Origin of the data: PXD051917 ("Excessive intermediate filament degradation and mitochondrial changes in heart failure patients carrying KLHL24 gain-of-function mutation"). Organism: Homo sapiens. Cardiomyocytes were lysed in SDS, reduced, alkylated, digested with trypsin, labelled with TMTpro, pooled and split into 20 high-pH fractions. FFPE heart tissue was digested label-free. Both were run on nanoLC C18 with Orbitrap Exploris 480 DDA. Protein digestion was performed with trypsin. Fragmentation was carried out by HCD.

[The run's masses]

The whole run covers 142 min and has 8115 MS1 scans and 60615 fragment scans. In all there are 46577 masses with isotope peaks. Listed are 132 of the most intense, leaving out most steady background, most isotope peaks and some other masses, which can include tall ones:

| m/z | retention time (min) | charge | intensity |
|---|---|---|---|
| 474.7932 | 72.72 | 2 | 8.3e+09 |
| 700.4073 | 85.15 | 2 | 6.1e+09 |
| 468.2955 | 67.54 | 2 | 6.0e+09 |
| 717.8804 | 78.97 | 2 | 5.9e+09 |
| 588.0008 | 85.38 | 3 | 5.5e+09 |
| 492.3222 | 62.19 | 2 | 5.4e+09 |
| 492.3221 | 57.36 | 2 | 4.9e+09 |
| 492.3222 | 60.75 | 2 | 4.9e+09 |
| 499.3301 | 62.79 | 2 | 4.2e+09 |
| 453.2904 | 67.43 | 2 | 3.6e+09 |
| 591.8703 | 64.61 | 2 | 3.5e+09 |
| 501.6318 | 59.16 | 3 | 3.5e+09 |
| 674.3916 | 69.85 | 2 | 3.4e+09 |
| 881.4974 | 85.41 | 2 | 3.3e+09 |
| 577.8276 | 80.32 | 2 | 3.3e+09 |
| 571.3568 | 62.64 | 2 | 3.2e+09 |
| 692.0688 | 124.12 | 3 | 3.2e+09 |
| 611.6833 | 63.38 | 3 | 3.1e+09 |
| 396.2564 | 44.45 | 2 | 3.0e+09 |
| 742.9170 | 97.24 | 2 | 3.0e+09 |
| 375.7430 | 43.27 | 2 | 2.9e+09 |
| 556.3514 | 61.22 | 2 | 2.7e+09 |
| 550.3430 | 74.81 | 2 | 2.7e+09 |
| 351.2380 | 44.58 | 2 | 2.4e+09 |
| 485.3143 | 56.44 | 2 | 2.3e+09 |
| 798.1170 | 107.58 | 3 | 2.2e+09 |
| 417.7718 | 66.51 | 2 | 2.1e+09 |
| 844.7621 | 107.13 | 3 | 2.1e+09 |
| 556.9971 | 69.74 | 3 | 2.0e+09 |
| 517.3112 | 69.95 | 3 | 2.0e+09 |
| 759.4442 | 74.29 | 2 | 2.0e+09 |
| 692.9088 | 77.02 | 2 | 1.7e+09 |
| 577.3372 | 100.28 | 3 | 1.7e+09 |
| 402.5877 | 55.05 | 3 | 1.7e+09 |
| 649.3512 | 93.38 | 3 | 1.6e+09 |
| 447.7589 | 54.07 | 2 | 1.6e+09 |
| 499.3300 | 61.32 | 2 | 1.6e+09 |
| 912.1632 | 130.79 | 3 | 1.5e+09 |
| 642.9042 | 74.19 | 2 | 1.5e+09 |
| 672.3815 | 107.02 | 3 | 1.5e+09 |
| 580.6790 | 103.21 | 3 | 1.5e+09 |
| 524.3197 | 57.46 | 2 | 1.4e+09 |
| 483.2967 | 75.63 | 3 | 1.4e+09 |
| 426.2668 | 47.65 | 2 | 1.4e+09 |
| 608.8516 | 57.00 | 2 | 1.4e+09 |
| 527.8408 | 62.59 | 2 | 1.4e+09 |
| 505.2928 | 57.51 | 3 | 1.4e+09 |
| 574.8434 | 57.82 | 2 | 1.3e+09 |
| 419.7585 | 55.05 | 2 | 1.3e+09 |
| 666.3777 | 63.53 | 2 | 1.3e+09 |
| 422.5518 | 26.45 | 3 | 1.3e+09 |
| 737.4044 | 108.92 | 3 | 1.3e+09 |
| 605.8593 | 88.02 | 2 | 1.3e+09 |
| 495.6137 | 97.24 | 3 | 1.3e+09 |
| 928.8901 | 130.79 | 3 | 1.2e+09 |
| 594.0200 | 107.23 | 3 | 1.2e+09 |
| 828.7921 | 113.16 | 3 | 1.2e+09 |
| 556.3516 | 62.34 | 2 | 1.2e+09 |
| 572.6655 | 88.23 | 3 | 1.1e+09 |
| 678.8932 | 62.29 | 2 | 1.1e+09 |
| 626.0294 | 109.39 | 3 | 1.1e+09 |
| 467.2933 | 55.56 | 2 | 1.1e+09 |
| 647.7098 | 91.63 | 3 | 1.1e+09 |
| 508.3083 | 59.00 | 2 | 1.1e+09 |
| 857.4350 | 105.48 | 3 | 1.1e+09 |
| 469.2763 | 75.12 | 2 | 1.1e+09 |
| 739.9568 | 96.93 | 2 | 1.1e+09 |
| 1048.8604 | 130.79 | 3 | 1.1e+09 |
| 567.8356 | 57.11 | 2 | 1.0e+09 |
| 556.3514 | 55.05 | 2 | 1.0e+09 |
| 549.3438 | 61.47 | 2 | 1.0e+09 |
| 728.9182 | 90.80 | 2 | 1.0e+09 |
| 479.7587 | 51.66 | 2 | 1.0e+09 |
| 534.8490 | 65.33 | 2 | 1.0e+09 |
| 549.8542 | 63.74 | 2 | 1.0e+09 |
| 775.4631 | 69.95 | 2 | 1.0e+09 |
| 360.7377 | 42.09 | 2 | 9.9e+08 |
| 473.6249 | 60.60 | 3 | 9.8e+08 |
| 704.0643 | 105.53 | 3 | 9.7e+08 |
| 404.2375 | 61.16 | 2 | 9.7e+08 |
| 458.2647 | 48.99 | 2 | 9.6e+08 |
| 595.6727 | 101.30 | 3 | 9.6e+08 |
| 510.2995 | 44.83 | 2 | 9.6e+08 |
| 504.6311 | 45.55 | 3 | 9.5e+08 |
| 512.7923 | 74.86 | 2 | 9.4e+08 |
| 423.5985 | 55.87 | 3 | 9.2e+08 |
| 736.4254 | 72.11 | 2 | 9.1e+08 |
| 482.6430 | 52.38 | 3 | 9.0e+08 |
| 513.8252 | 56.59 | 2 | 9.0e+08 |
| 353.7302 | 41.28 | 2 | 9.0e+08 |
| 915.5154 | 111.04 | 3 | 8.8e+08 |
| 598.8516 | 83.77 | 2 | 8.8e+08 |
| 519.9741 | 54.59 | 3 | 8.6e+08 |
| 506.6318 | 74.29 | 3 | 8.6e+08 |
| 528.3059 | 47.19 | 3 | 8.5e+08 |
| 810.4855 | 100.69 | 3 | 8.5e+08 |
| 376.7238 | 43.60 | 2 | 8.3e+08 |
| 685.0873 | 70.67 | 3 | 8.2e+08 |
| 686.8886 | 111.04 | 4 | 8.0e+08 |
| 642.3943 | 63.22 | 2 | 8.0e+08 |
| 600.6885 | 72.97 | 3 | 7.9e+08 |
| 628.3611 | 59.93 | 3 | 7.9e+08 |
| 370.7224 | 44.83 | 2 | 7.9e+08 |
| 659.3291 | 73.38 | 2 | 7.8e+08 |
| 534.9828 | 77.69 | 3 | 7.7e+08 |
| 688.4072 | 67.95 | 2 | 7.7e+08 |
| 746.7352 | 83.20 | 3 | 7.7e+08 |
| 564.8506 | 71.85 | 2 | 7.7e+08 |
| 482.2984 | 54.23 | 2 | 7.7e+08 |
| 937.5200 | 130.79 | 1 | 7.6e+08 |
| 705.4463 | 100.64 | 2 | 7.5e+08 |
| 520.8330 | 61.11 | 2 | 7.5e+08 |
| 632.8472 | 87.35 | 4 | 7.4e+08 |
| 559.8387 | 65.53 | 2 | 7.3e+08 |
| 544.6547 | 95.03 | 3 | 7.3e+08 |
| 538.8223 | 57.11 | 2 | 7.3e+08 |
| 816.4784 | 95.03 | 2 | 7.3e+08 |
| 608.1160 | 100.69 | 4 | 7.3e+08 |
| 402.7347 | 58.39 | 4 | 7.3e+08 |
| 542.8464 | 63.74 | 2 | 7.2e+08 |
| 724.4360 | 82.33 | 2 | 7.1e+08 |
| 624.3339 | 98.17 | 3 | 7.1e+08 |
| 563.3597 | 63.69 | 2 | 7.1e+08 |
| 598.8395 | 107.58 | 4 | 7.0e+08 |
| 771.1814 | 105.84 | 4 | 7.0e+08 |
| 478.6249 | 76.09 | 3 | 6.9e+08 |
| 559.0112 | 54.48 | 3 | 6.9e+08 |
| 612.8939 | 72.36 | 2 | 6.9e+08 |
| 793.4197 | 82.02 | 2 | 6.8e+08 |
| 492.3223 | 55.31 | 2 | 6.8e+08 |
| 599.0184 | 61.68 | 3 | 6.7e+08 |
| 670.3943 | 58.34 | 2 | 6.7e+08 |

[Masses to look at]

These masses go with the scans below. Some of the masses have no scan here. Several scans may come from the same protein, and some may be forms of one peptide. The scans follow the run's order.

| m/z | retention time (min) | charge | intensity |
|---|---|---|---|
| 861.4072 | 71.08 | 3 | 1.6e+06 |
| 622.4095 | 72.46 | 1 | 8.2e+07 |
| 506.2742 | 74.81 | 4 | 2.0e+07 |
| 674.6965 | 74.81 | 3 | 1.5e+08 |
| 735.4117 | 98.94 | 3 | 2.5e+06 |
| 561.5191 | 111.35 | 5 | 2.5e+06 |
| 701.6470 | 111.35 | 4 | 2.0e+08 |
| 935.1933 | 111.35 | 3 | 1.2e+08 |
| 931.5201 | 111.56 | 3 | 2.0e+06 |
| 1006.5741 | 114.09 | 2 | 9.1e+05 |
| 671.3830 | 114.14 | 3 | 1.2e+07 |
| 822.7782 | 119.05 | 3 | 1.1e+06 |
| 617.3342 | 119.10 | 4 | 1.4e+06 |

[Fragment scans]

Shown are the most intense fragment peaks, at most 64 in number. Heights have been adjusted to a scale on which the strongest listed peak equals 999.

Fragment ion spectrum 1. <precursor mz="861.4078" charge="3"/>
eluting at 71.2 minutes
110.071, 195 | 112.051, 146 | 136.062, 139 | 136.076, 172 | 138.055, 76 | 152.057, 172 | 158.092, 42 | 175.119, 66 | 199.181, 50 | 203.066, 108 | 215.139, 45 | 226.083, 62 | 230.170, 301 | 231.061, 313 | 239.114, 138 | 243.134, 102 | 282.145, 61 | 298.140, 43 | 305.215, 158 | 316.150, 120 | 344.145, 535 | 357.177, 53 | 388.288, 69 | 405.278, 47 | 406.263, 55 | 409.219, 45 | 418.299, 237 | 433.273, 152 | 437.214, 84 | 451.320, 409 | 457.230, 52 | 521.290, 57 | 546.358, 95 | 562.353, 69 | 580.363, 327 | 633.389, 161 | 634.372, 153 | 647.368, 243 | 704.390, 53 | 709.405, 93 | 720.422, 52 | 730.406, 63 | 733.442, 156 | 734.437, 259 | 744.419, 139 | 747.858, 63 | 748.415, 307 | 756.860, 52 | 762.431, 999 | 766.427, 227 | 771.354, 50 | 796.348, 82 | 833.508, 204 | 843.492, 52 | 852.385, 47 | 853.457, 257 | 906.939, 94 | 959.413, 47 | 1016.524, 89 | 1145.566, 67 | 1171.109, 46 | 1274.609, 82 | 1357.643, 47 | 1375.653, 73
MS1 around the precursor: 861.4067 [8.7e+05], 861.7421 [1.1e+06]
Sequence: DDIIENAPTTHTEEYSGEEK[TMTpro] - 0.99
Annotation: b(3) (344.145); y(1) (451.320); y(2) (580.363); b(2) (231.061); y(4)-H2O (748.415); y(5) (853.457); y(4) (766.427); immonium H (110.071); immonium Y (136.076); cleaved tag (305.215); internal TH (239.114); a(3) (316.150); a(2) (203.066); internal IE (243.134); y(3) (709.405); y(6) (1016.524); internal PTTH (437.214); y(8) (1274.609); y(9) (1375.653); y(2)-H2O (562.353); y(7) (1145.566); y(10)-H2O²⁺ (747.858); internal IEN (357.177); y(10)²⁺ (756.860); b(4) (457.230); b(7) (771.354); y(9)-H2O (1357.643); internal IE-CO (215.139)

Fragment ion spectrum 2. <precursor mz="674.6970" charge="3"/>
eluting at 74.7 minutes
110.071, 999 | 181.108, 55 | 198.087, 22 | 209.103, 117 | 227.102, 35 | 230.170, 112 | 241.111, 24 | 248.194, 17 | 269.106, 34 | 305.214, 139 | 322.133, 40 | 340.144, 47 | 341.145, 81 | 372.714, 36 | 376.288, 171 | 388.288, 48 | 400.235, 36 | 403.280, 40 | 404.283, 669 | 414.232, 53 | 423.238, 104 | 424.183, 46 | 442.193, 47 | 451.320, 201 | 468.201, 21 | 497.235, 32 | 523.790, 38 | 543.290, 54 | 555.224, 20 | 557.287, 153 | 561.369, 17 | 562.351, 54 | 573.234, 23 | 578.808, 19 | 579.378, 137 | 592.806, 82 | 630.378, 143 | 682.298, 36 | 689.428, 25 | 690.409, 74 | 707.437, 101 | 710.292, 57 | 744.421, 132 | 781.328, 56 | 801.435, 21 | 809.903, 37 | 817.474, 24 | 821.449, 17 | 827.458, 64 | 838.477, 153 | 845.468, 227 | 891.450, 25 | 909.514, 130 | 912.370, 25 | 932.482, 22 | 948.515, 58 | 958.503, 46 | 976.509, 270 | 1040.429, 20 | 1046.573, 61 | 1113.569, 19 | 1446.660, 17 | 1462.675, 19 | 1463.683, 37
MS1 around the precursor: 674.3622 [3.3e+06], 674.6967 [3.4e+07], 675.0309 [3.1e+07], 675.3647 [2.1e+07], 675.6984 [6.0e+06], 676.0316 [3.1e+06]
Sequence: [TMTpro]-VPENTMHAMQQK[TMTpro] - 0.99
Annotation: immonium H (110.071); b(1) (404.283); b(6) (976.509); b(5) (845.468); y(1) (451.320); a(1) (376.288); y(4) (838.477); b(7)²⁺ (557.287); b(3) (630.378); cleaved tag (305.214); y(2) (579.378); b(4) (744.421); y(5) (909.514); internal HA (209.103); y(3) (707.437); b(8)²⁺ (592.806); internal PEN (341.145); y(3)-NH3 (690.409); b(5)-H2O (827.458); y(6) (1046.573); a(6) (948.515); internal PENTMH (710.292); internal HA-CO (181.108); y(2)-NH3 (562.351); internal PENT (442.193); internal MHA (340.144); b(6)-H2O (958.503); y(6)²⁺ (523.790); y(11)²⁺ (809.903); internal PE (227.102); internal MH (269.106); y(3)-H2O (689.428); a(5) (817.474); internal MH-CO (241.111); internal PENTM (573.234); internal HAMQ (468.201); b(7) (1113.569); y(4)-NH3 (821.449); y(2)-H2O (561.369)

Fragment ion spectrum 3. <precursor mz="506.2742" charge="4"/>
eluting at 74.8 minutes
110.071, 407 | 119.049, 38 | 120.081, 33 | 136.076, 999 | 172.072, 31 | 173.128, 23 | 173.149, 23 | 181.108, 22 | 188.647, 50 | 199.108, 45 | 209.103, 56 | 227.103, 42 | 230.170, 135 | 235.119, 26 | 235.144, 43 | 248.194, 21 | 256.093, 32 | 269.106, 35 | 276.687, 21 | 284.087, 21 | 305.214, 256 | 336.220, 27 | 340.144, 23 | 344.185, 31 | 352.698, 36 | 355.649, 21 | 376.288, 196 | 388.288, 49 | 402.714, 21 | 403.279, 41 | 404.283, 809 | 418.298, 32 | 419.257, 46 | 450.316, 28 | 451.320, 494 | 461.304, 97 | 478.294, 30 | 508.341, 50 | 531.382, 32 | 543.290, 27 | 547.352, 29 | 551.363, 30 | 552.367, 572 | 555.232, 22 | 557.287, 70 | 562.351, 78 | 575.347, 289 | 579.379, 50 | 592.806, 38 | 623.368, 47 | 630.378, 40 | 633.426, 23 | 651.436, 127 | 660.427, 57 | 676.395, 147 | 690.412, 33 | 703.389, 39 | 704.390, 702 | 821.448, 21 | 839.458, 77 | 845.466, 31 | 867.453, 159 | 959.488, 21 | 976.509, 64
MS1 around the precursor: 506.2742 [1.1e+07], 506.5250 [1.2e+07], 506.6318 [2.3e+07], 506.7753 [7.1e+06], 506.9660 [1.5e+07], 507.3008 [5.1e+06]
The same neutral mass as scan 2, in a different charge state and at about the same time. Recurring here: scan 2's b(1), b(3), b(5), b(6), b(7)²⁺, b(8)²⁺, y(1) and y(2).
Sequence: [TMTpro]-VPENTMHAMQQK[TMTpro] - 0.99
Annotation: b(1) (404.283); y(1) (451.320); immonium H (110.071); cleaved tag (305.214); a(1) (376.288); y(2)-NH3 (562.351); b(7)²⁺ (557.287); b(6) (976.509); y(2) (579.379); b(3) (630.378); b(8)²⁺ (592.806); y(3)-NH3 (690.412); b(5) (845.466); internal MHA (340.144); b(6)-NH3 (959.488); y(4)-NH3 (821.448)
Likely also present: [TMTpro]-VGNEYVTK[TMTpro] (3+), giving b(2) (461.304); y(2) (552.367); b(3) (575.347); y(3) (651.436); b(4) (704.390); b(5) (867.453)

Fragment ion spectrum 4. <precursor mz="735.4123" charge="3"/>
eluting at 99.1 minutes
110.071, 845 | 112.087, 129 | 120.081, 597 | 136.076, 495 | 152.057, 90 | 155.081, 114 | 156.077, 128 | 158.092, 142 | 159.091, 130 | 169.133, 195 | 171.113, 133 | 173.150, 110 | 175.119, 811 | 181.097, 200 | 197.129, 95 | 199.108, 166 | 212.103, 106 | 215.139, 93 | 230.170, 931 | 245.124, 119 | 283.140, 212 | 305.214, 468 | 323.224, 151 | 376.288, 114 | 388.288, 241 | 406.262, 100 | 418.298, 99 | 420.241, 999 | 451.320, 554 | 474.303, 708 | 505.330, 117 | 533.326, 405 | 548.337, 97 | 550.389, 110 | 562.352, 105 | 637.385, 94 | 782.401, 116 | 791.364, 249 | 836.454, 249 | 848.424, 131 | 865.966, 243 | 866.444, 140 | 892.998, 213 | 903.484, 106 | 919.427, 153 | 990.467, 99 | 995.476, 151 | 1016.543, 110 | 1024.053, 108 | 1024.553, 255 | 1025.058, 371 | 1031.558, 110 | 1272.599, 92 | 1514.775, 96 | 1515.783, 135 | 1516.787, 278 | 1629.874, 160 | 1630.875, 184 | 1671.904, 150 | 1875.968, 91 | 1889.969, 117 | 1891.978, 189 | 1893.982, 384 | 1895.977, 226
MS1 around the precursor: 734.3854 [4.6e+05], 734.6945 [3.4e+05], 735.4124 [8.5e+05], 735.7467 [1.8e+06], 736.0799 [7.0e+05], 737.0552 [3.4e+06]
Sequence: [TMTpro]-DIPFK[TMTpro]ENYDVLSR - 0.99
Annotation: b(1) (420.241); y(1) (175.119); y(4) (474.303); immonium F (120.081); immonium Y (136.076); cleaved tag (305.214); b(2) (533.326); y(11)²⁺ (836.454); b(9)²⁺ (865.966); y(12)²⁺ (892.998); y(8) (995.476); y(11) (1671.904); y(1)-NH3 (158.092); y(7) (866.444); y(7)-H2O (848.424); immonium R-NH3 (112.087); y(2)-NH3 (245.124); a(2) (505.330)

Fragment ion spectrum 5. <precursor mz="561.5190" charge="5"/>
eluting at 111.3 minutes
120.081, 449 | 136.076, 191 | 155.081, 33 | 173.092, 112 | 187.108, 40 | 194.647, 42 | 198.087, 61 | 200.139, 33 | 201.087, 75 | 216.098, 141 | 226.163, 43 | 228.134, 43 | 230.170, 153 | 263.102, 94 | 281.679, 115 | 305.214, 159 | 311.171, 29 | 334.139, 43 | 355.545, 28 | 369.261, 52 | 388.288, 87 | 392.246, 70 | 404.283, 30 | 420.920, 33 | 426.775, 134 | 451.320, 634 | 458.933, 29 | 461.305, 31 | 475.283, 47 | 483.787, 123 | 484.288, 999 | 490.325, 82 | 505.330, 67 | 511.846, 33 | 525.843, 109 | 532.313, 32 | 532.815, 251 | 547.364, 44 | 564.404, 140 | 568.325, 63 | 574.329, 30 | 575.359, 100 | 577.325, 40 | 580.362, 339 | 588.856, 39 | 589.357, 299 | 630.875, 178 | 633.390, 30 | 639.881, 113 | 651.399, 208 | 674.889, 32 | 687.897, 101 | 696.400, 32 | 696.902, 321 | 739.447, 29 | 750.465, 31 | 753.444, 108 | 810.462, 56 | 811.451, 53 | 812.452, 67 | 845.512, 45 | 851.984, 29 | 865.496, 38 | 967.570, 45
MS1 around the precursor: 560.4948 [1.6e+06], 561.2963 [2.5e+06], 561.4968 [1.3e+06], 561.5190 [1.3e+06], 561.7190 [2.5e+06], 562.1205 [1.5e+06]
Sequence: [TMTpro]-K[TMTpro]DDPLTNLNTAFDVAEK[TMTpro] - 0.99
Annotation: b(3)²⁺ (484.288); y(1) (451.320); immonium F (120.081); y(2) (580.362); b(7)²⁺ (696.902); b(5)²⁺ (589.357); b(4)²⁺ (532.815); y(3) (651.399); b(6)-H2O²⁺ (630.875); cleaved tag (305.214); internal TN (216.098); b(2)²⁺ (426.775); y(2)-H2O²⁺ (281.679); b(6)²⁺ (639.881); internal TA (173.092); b(8)²⁺ (753.444); b(7)-H2O²⁺ (687.897); internal FD (263.102); internal AE (201.087); internal TN-H2O (198.087); b(9)²⁺ (810.462); b(1)²⁺ (369.261); b(3)-H2O²⁺ (475.283); b(3) (967.570); y(1)²⁺ (226.163); internal NL (228.134); internal AFD (334.139); y(5) (865.496); internal NL-CO (200.139); internal TA-H2O (155.081); y(4) (750.465); y(3)-H2O (633.390); b(10)-H2O²⁺ (851.984)

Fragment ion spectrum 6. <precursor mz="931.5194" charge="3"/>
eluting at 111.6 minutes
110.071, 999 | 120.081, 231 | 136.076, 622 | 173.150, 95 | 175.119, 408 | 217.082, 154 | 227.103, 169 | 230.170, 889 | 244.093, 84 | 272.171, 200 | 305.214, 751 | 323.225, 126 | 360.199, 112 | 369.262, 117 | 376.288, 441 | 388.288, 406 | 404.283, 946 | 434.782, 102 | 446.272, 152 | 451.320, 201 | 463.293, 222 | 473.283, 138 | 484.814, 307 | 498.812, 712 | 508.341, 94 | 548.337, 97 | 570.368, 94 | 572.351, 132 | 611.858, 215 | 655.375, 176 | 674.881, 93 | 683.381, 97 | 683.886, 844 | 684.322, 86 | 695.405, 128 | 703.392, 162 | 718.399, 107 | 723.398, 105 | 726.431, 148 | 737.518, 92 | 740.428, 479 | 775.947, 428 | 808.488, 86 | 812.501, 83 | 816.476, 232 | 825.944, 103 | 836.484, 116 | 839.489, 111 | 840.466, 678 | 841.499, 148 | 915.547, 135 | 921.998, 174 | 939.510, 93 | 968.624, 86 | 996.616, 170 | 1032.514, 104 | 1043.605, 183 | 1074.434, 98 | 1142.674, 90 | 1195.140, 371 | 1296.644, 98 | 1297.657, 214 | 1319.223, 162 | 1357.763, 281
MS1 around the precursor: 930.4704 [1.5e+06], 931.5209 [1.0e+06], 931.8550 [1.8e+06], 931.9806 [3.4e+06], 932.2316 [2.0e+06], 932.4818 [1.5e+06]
Sequence: [TMTpro]-VPEEEK[TMTpro]DTNVQVLMVLGAGR - 0.99
Annotation: b(1) (404.283); cleaved tag (305.214); a(1) (376.288); y(1) (175.119); y(19)²⁺ (1195.140); y(13) (1357.763); y(8) (816.476); y(10) (1043.605); y(7) (703.392); y(5) (473.283); y(9) (915.547); y(6) (572.351); y(4) (360.199); b(7)²⁺ (718.399); internal PEEEK[TMTpro]D (1032.514); b(9)²⁺ (825.944); b(11)²⁺ (939.510); y(11) (1142.674)

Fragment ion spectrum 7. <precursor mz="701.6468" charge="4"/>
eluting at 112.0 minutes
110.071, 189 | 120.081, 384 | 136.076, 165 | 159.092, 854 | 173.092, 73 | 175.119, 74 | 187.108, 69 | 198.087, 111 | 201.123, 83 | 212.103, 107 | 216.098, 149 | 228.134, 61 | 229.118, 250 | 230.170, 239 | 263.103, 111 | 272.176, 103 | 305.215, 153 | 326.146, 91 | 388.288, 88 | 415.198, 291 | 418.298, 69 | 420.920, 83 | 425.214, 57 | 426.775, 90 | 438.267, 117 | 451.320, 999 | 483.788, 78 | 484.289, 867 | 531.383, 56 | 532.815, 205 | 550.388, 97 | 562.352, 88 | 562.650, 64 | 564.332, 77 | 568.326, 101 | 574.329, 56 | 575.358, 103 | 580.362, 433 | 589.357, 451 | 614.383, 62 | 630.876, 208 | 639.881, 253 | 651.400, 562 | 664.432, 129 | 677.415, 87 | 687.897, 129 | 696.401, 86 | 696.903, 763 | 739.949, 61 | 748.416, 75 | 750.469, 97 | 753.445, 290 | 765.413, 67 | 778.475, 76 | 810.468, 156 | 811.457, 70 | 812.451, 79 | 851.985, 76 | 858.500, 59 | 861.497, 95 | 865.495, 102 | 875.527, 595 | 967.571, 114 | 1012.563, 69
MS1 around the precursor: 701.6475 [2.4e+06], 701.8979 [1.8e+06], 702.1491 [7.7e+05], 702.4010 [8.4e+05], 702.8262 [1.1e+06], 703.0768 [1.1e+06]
The same neutral mass as scan 5, at another charge. Shared peaks include that scan's b(7)²⁺, b(8)²⁺, b(9)²⁺, y(1), y(2), y(3), y(4) and y(5).
Sequence: [TMTpro]-K[TMTpro]DDPLTNLNTAFDVAEK[TMTpro] - 0.99
Annotation: y(1) (451.320); b(3)²⁺ (484.289); b(7)²⁺ (696.903); y(3) (651.400); b(5)²⁺ (589.357); y(2) (580.362); immonium F (120.081); b(8)²⁺ (753.445); b(6)²⁺ (639.881); b(6)-H2O²⁺ (630.876); b(4)²⁺ (532.815); b(9)²⁺ (810.468); cleaved tag (305.215); internal TN (216.098); b(7)-H2O²⁺ (687.897); b(3) (967.571); internal FD (263.103); internal TN-H2O (198.087); y(5) (865.495); y(4) (750.469); b(2)²⁺ (426.775); y(2)-H2O (562.352); b(10)-H2O²⁺ (851.985); internal TA (173.092); y(6) (1012.563); internal NL (228.134)

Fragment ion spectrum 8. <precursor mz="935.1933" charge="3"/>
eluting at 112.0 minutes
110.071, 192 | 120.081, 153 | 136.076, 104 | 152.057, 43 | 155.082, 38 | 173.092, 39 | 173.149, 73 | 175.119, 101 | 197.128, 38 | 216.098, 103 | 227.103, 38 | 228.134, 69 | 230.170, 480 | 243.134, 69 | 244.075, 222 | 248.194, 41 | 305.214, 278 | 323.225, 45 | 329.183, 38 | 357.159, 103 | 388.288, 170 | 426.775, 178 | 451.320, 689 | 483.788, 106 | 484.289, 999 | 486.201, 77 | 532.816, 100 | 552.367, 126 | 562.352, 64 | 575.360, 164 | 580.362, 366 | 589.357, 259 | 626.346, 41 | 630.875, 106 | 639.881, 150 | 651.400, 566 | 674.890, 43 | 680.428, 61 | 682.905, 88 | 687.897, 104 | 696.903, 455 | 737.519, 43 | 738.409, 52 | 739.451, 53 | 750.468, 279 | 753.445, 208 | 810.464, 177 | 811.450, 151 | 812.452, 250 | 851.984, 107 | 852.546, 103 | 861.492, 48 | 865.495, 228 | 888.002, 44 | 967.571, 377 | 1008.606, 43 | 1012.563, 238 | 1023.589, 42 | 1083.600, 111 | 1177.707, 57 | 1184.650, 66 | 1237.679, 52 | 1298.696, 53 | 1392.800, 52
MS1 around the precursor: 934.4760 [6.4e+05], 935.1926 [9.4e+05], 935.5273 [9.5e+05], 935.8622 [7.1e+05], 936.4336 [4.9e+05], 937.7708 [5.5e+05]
The same neutral mass as scan 7, in a different charge state and at about the same time. The peaks in common include scan 7's b(8)²⁺, b(9)²⁺, y(1), y(2), y(3), y(4), y(5) and y(6).
Sequence: [TMTpro]-K[TMTpro]DDPLTNLNTAFDVAEK[TMTpro] - 0.99
Annotation: b(3)²⁺ (484.289); y(1) (451.320); y(3) (651.400); b(7)²⁺ (696.903); b(3) (967.571); y(2) (580.362); y(4) (750.468); cleaved tag (305.214); b(5)²⁺ (589.357); y(6) (1012.563); y(5) (865.495); b(8)²⁺ (753.445); b(2)²⁺ (426.775); b(9)²⁺ (810.464); immonium F (120.081); b(6)²⁺ (639.881); y(7) (1083.600); b(10)-H2O²⁺ (851.984); b(6)-H2O²⁺ (630.875); b(7)-H2O²⁺ (687.897); internal TN (216.098); b(2) (852.546); b(4)²⁺ (532.816); internal NL (228.134); y(8) (1184.650); y(2)-H2O (562.352); b(5) (1177.707); y(9) (1298.696); b(7) (1392.800); b(11)-NH3²⁺ (888.002); b(1) (737.519); internal TA (173.092); internal TA-H2O (155.082); internal LTN (329.183)

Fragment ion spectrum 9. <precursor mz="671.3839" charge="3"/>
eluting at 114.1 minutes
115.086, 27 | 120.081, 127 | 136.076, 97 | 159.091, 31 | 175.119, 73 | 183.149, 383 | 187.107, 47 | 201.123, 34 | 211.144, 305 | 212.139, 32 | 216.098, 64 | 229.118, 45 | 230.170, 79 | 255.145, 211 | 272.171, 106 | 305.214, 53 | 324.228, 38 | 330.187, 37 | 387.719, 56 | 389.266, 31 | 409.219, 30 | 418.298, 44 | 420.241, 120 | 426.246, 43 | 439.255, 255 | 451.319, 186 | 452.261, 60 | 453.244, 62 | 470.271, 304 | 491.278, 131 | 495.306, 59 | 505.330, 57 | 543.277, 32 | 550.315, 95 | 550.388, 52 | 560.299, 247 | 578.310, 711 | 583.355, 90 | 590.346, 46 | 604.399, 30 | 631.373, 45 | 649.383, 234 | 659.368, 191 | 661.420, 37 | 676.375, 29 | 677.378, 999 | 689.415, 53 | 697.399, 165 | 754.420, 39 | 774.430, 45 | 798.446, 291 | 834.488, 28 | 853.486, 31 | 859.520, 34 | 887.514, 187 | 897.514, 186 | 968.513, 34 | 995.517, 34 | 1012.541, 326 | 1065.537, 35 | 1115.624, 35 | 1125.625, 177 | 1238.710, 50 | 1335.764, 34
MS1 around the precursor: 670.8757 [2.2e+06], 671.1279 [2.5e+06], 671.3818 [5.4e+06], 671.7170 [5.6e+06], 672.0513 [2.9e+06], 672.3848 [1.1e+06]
Sequence: [TMTpro]-DASVPLIDVTNLPTPR - 0.99
Annotation: b(4) (677.378); b(3) (578.310); internal PL-CO (183.149); y(9) (1012.541); internal PL (211.144); y(4) (470.271); y(7) (798.446); internal PLID (439.255); b(3)-H2O (560.299); a(4) (649.383); y(2)-NH3 (255.145); b(4)-H2O (659.368); b(6) (887.514); y(8) (897.514); y(10) (1125.625); y(6) (697.399); b(2) (491.278); b(1) (420.241); y(2) (272.171); a(3) (550.315); y(5) (583.355); y(1) (175.119); internal TN (216.098); y(4)-NH3 (453.244); y(4)-H2O (452.261); cleaved tag (305.214); y(11) (1238.710); internal SV (187.107); b(5) (774.430); internal ID (229.118); internal PLI (324.228); b(8) (1115.624); y(9)-NH3 (995.517); a(6) (859.520); y(12) (1335.764); internal VT (201.123)

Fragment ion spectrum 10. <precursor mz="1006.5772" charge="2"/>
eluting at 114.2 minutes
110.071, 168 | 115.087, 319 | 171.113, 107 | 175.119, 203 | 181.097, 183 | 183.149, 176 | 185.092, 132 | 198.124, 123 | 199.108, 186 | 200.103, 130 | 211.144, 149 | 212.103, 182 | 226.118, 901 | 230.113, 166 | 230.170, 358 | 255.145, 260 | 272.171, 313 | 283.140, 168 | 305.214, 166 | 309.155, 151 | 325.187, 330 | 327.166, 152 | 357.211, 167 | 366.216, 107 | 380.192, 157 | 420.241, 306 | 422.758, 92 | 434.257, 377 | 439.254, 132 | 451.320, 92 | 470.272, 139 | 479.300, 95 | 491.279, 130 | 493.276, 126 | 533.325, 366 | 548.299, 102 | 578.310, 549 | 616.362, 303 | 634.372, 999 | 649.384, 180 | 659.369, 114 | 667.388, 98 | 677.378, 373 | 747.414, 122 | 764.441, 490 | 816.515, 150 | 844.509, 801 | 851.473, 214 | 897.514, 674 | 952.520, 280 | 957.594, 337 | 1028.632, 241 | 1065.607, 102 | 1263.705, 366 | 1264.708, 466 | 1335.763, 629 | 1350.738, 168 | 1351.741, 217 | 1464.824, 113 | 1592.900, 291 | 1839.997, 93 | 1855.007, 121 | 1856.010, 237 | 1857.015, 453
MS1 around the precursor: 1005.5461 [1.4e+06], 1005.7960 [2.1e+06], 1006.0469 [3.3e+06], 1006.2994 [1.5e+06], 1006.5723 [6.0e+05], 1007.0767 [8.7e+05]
The same neutral mass as scan 9, at another charge and at about the same time. Shared peaks include scan 9's b(2), b(3), b(4), y(1), y(2), y(4), y(8) and y(12).
Sequence: [TMTpro]-DASVPLIDVTNLPTPR - 0.90
Annotation: y(8) (897.514); y(12) (1335.763); b(3) (578.310); b(4) (677.378); internal NLP (325.187); y(2) (272.171); b(1) (420.241); y(15) (1592.900); y(2)-NH3 (255.145); y(1) (175.119); a(4) (649.384); cleaved tag (305.214); y(4) (470.272); internal PLID (439.254); b(2) (491.279); b(4)-H2O (659.369)

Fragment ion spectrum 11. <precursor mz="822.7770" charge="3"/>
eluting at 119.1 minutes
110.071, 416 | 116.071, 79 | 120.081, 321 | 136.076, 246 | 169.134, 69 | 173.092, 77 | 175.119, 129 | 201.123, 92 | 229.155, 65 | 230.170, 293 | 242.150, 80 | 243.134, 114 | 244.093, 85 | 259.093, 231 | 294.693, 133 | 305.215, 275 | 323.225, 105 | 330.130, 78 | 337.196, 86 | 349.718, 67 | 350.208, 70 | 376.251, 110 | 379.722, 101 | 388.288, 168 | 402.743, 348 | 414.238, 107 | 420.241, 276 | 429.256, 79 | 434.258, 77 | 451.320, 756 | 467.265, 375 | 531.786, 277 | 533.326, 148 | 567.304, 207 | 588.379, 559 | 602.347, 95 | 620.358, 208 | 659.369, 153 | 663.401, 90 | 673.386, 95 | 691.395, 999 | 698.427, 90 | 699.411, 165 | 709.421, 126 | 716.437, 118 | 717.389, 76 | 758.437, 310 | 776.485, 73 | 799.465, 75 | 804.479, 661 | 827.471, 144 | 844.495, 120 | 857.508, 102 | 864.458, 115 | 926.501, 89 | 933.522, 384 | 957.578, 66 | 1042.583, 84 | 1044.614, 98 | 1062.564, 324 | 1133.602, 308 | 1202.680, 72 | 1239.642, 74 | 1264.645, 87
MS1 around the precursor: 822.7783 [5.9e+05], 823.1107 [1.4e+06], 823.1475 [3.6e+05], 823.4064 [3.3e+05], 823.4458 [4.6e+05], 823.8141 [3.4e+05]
Sequence: [TMTpro]-DISAIEEAMSASLQQHK[TMTpro] - 0.99
Annotation: b(4) (691.395); y(1) (451.320); b(5) (804.479); y(2) (588.379); immonium H (110.071); b(6) (933.522); b(7) (1062.564); b(8) (1133.602); b(1) (420.241); cleaved tag (305.215); internal EE (259.093); b(3) (620.358); y(3)-NH3 (699.411); b(2) (533.326); y(4)-NH3 (827.471); y(2)²⁺ (294.693); y(4) (844.495); y(3) (716.437); internal IE (243.134); y(4)-NH3²⁺ (414.238); y(6) (1044.614); b(4)-H2O (673.386); b(3)-H2O (602.347); internal IS (201.123); y(3)-H2O (698.427); a(4) (663.401); b(9) (1264.645); internal LQ (242.150); internal EEA (330.130); a(5) (776.485); y(8) (1202.680); y(3)-NH3²⁺ (350.208); y(5) (957.578)

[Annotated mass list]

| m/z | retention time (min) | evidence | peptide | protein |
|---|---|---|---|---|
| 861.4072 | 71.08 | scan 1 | DDIIENAPTTHTEEYSGEEK[TMTpro] | PRMT5 |
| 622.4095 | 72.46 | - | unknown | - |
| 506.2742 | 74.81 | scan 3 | [TMTpro]-VPENTMHAMQQK[TMTpro] | ACTN1 |
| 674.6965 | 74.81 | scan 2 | [TMTpro]-VPENTMHAMQQK[TMTpro] | ACTN1 |
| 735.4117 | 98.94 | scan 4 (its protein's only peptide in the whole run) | [TMTpro]-DIPFK[TMTpro]ENYDVLSR | MPPE1 (rests on one peptide) |
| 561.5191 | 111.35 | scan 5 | [TMTpro]-K[TMTpro]DDPLTNLNTAFDVAEK[TMTpro] | ACTN1 |
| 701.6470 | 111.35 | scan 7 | [TMTpro]-K[TMTpro]DDPLTNLNTAFDVAEK[TMTpro] | ACTN1 |
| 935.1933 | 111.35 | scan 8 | [TMTpro]-K[TMTpro]DDPLTNLNTAFDVAEK[TMTpro] | ACTN1 |
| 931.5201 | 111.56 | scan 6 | [TMTpro]-VPEEEK[TMTpro]DTNVQVLMVLGAGR | PRMT5 |
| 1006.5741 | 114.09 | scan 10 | [TMTpro]-DASVPLIDVTNLPTPR | EXOC4 |
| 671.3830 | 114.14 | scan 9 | [TMTpro]-DASVPLIDVTNLPTPR | EXOC4 |
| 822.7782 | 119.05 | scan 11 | [TMTpro]-DISAIEEAMSASLQQHK[TMTpro] | EXOC4 |
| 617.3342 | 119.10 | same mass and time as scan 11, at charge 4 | [TMTpro]-DISAIEEAMSASLQQHK[TMTpro] | EXOC4 |

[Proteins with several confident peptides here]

- Scans 1 and 6: 2 peptides of Protein arginine N-methyltransferase 5 (PRMT5, O14744). These scans cover residues 165-184 and 349-368 of its 637 residues.
- Scans 2, 3, 5, 7 and 8: 2 peptides of Alpha-actinin-1 (ACTN1, P12814). These scans cover residues 198-214 and 301-312 of its 892 residues.
- Scans 9, 10 and 11: 2 peptides of Exocyst complex component 4 (EXOC4, Q96A65). These scans cover residues 224-239 and 820-836 of its 974 residues.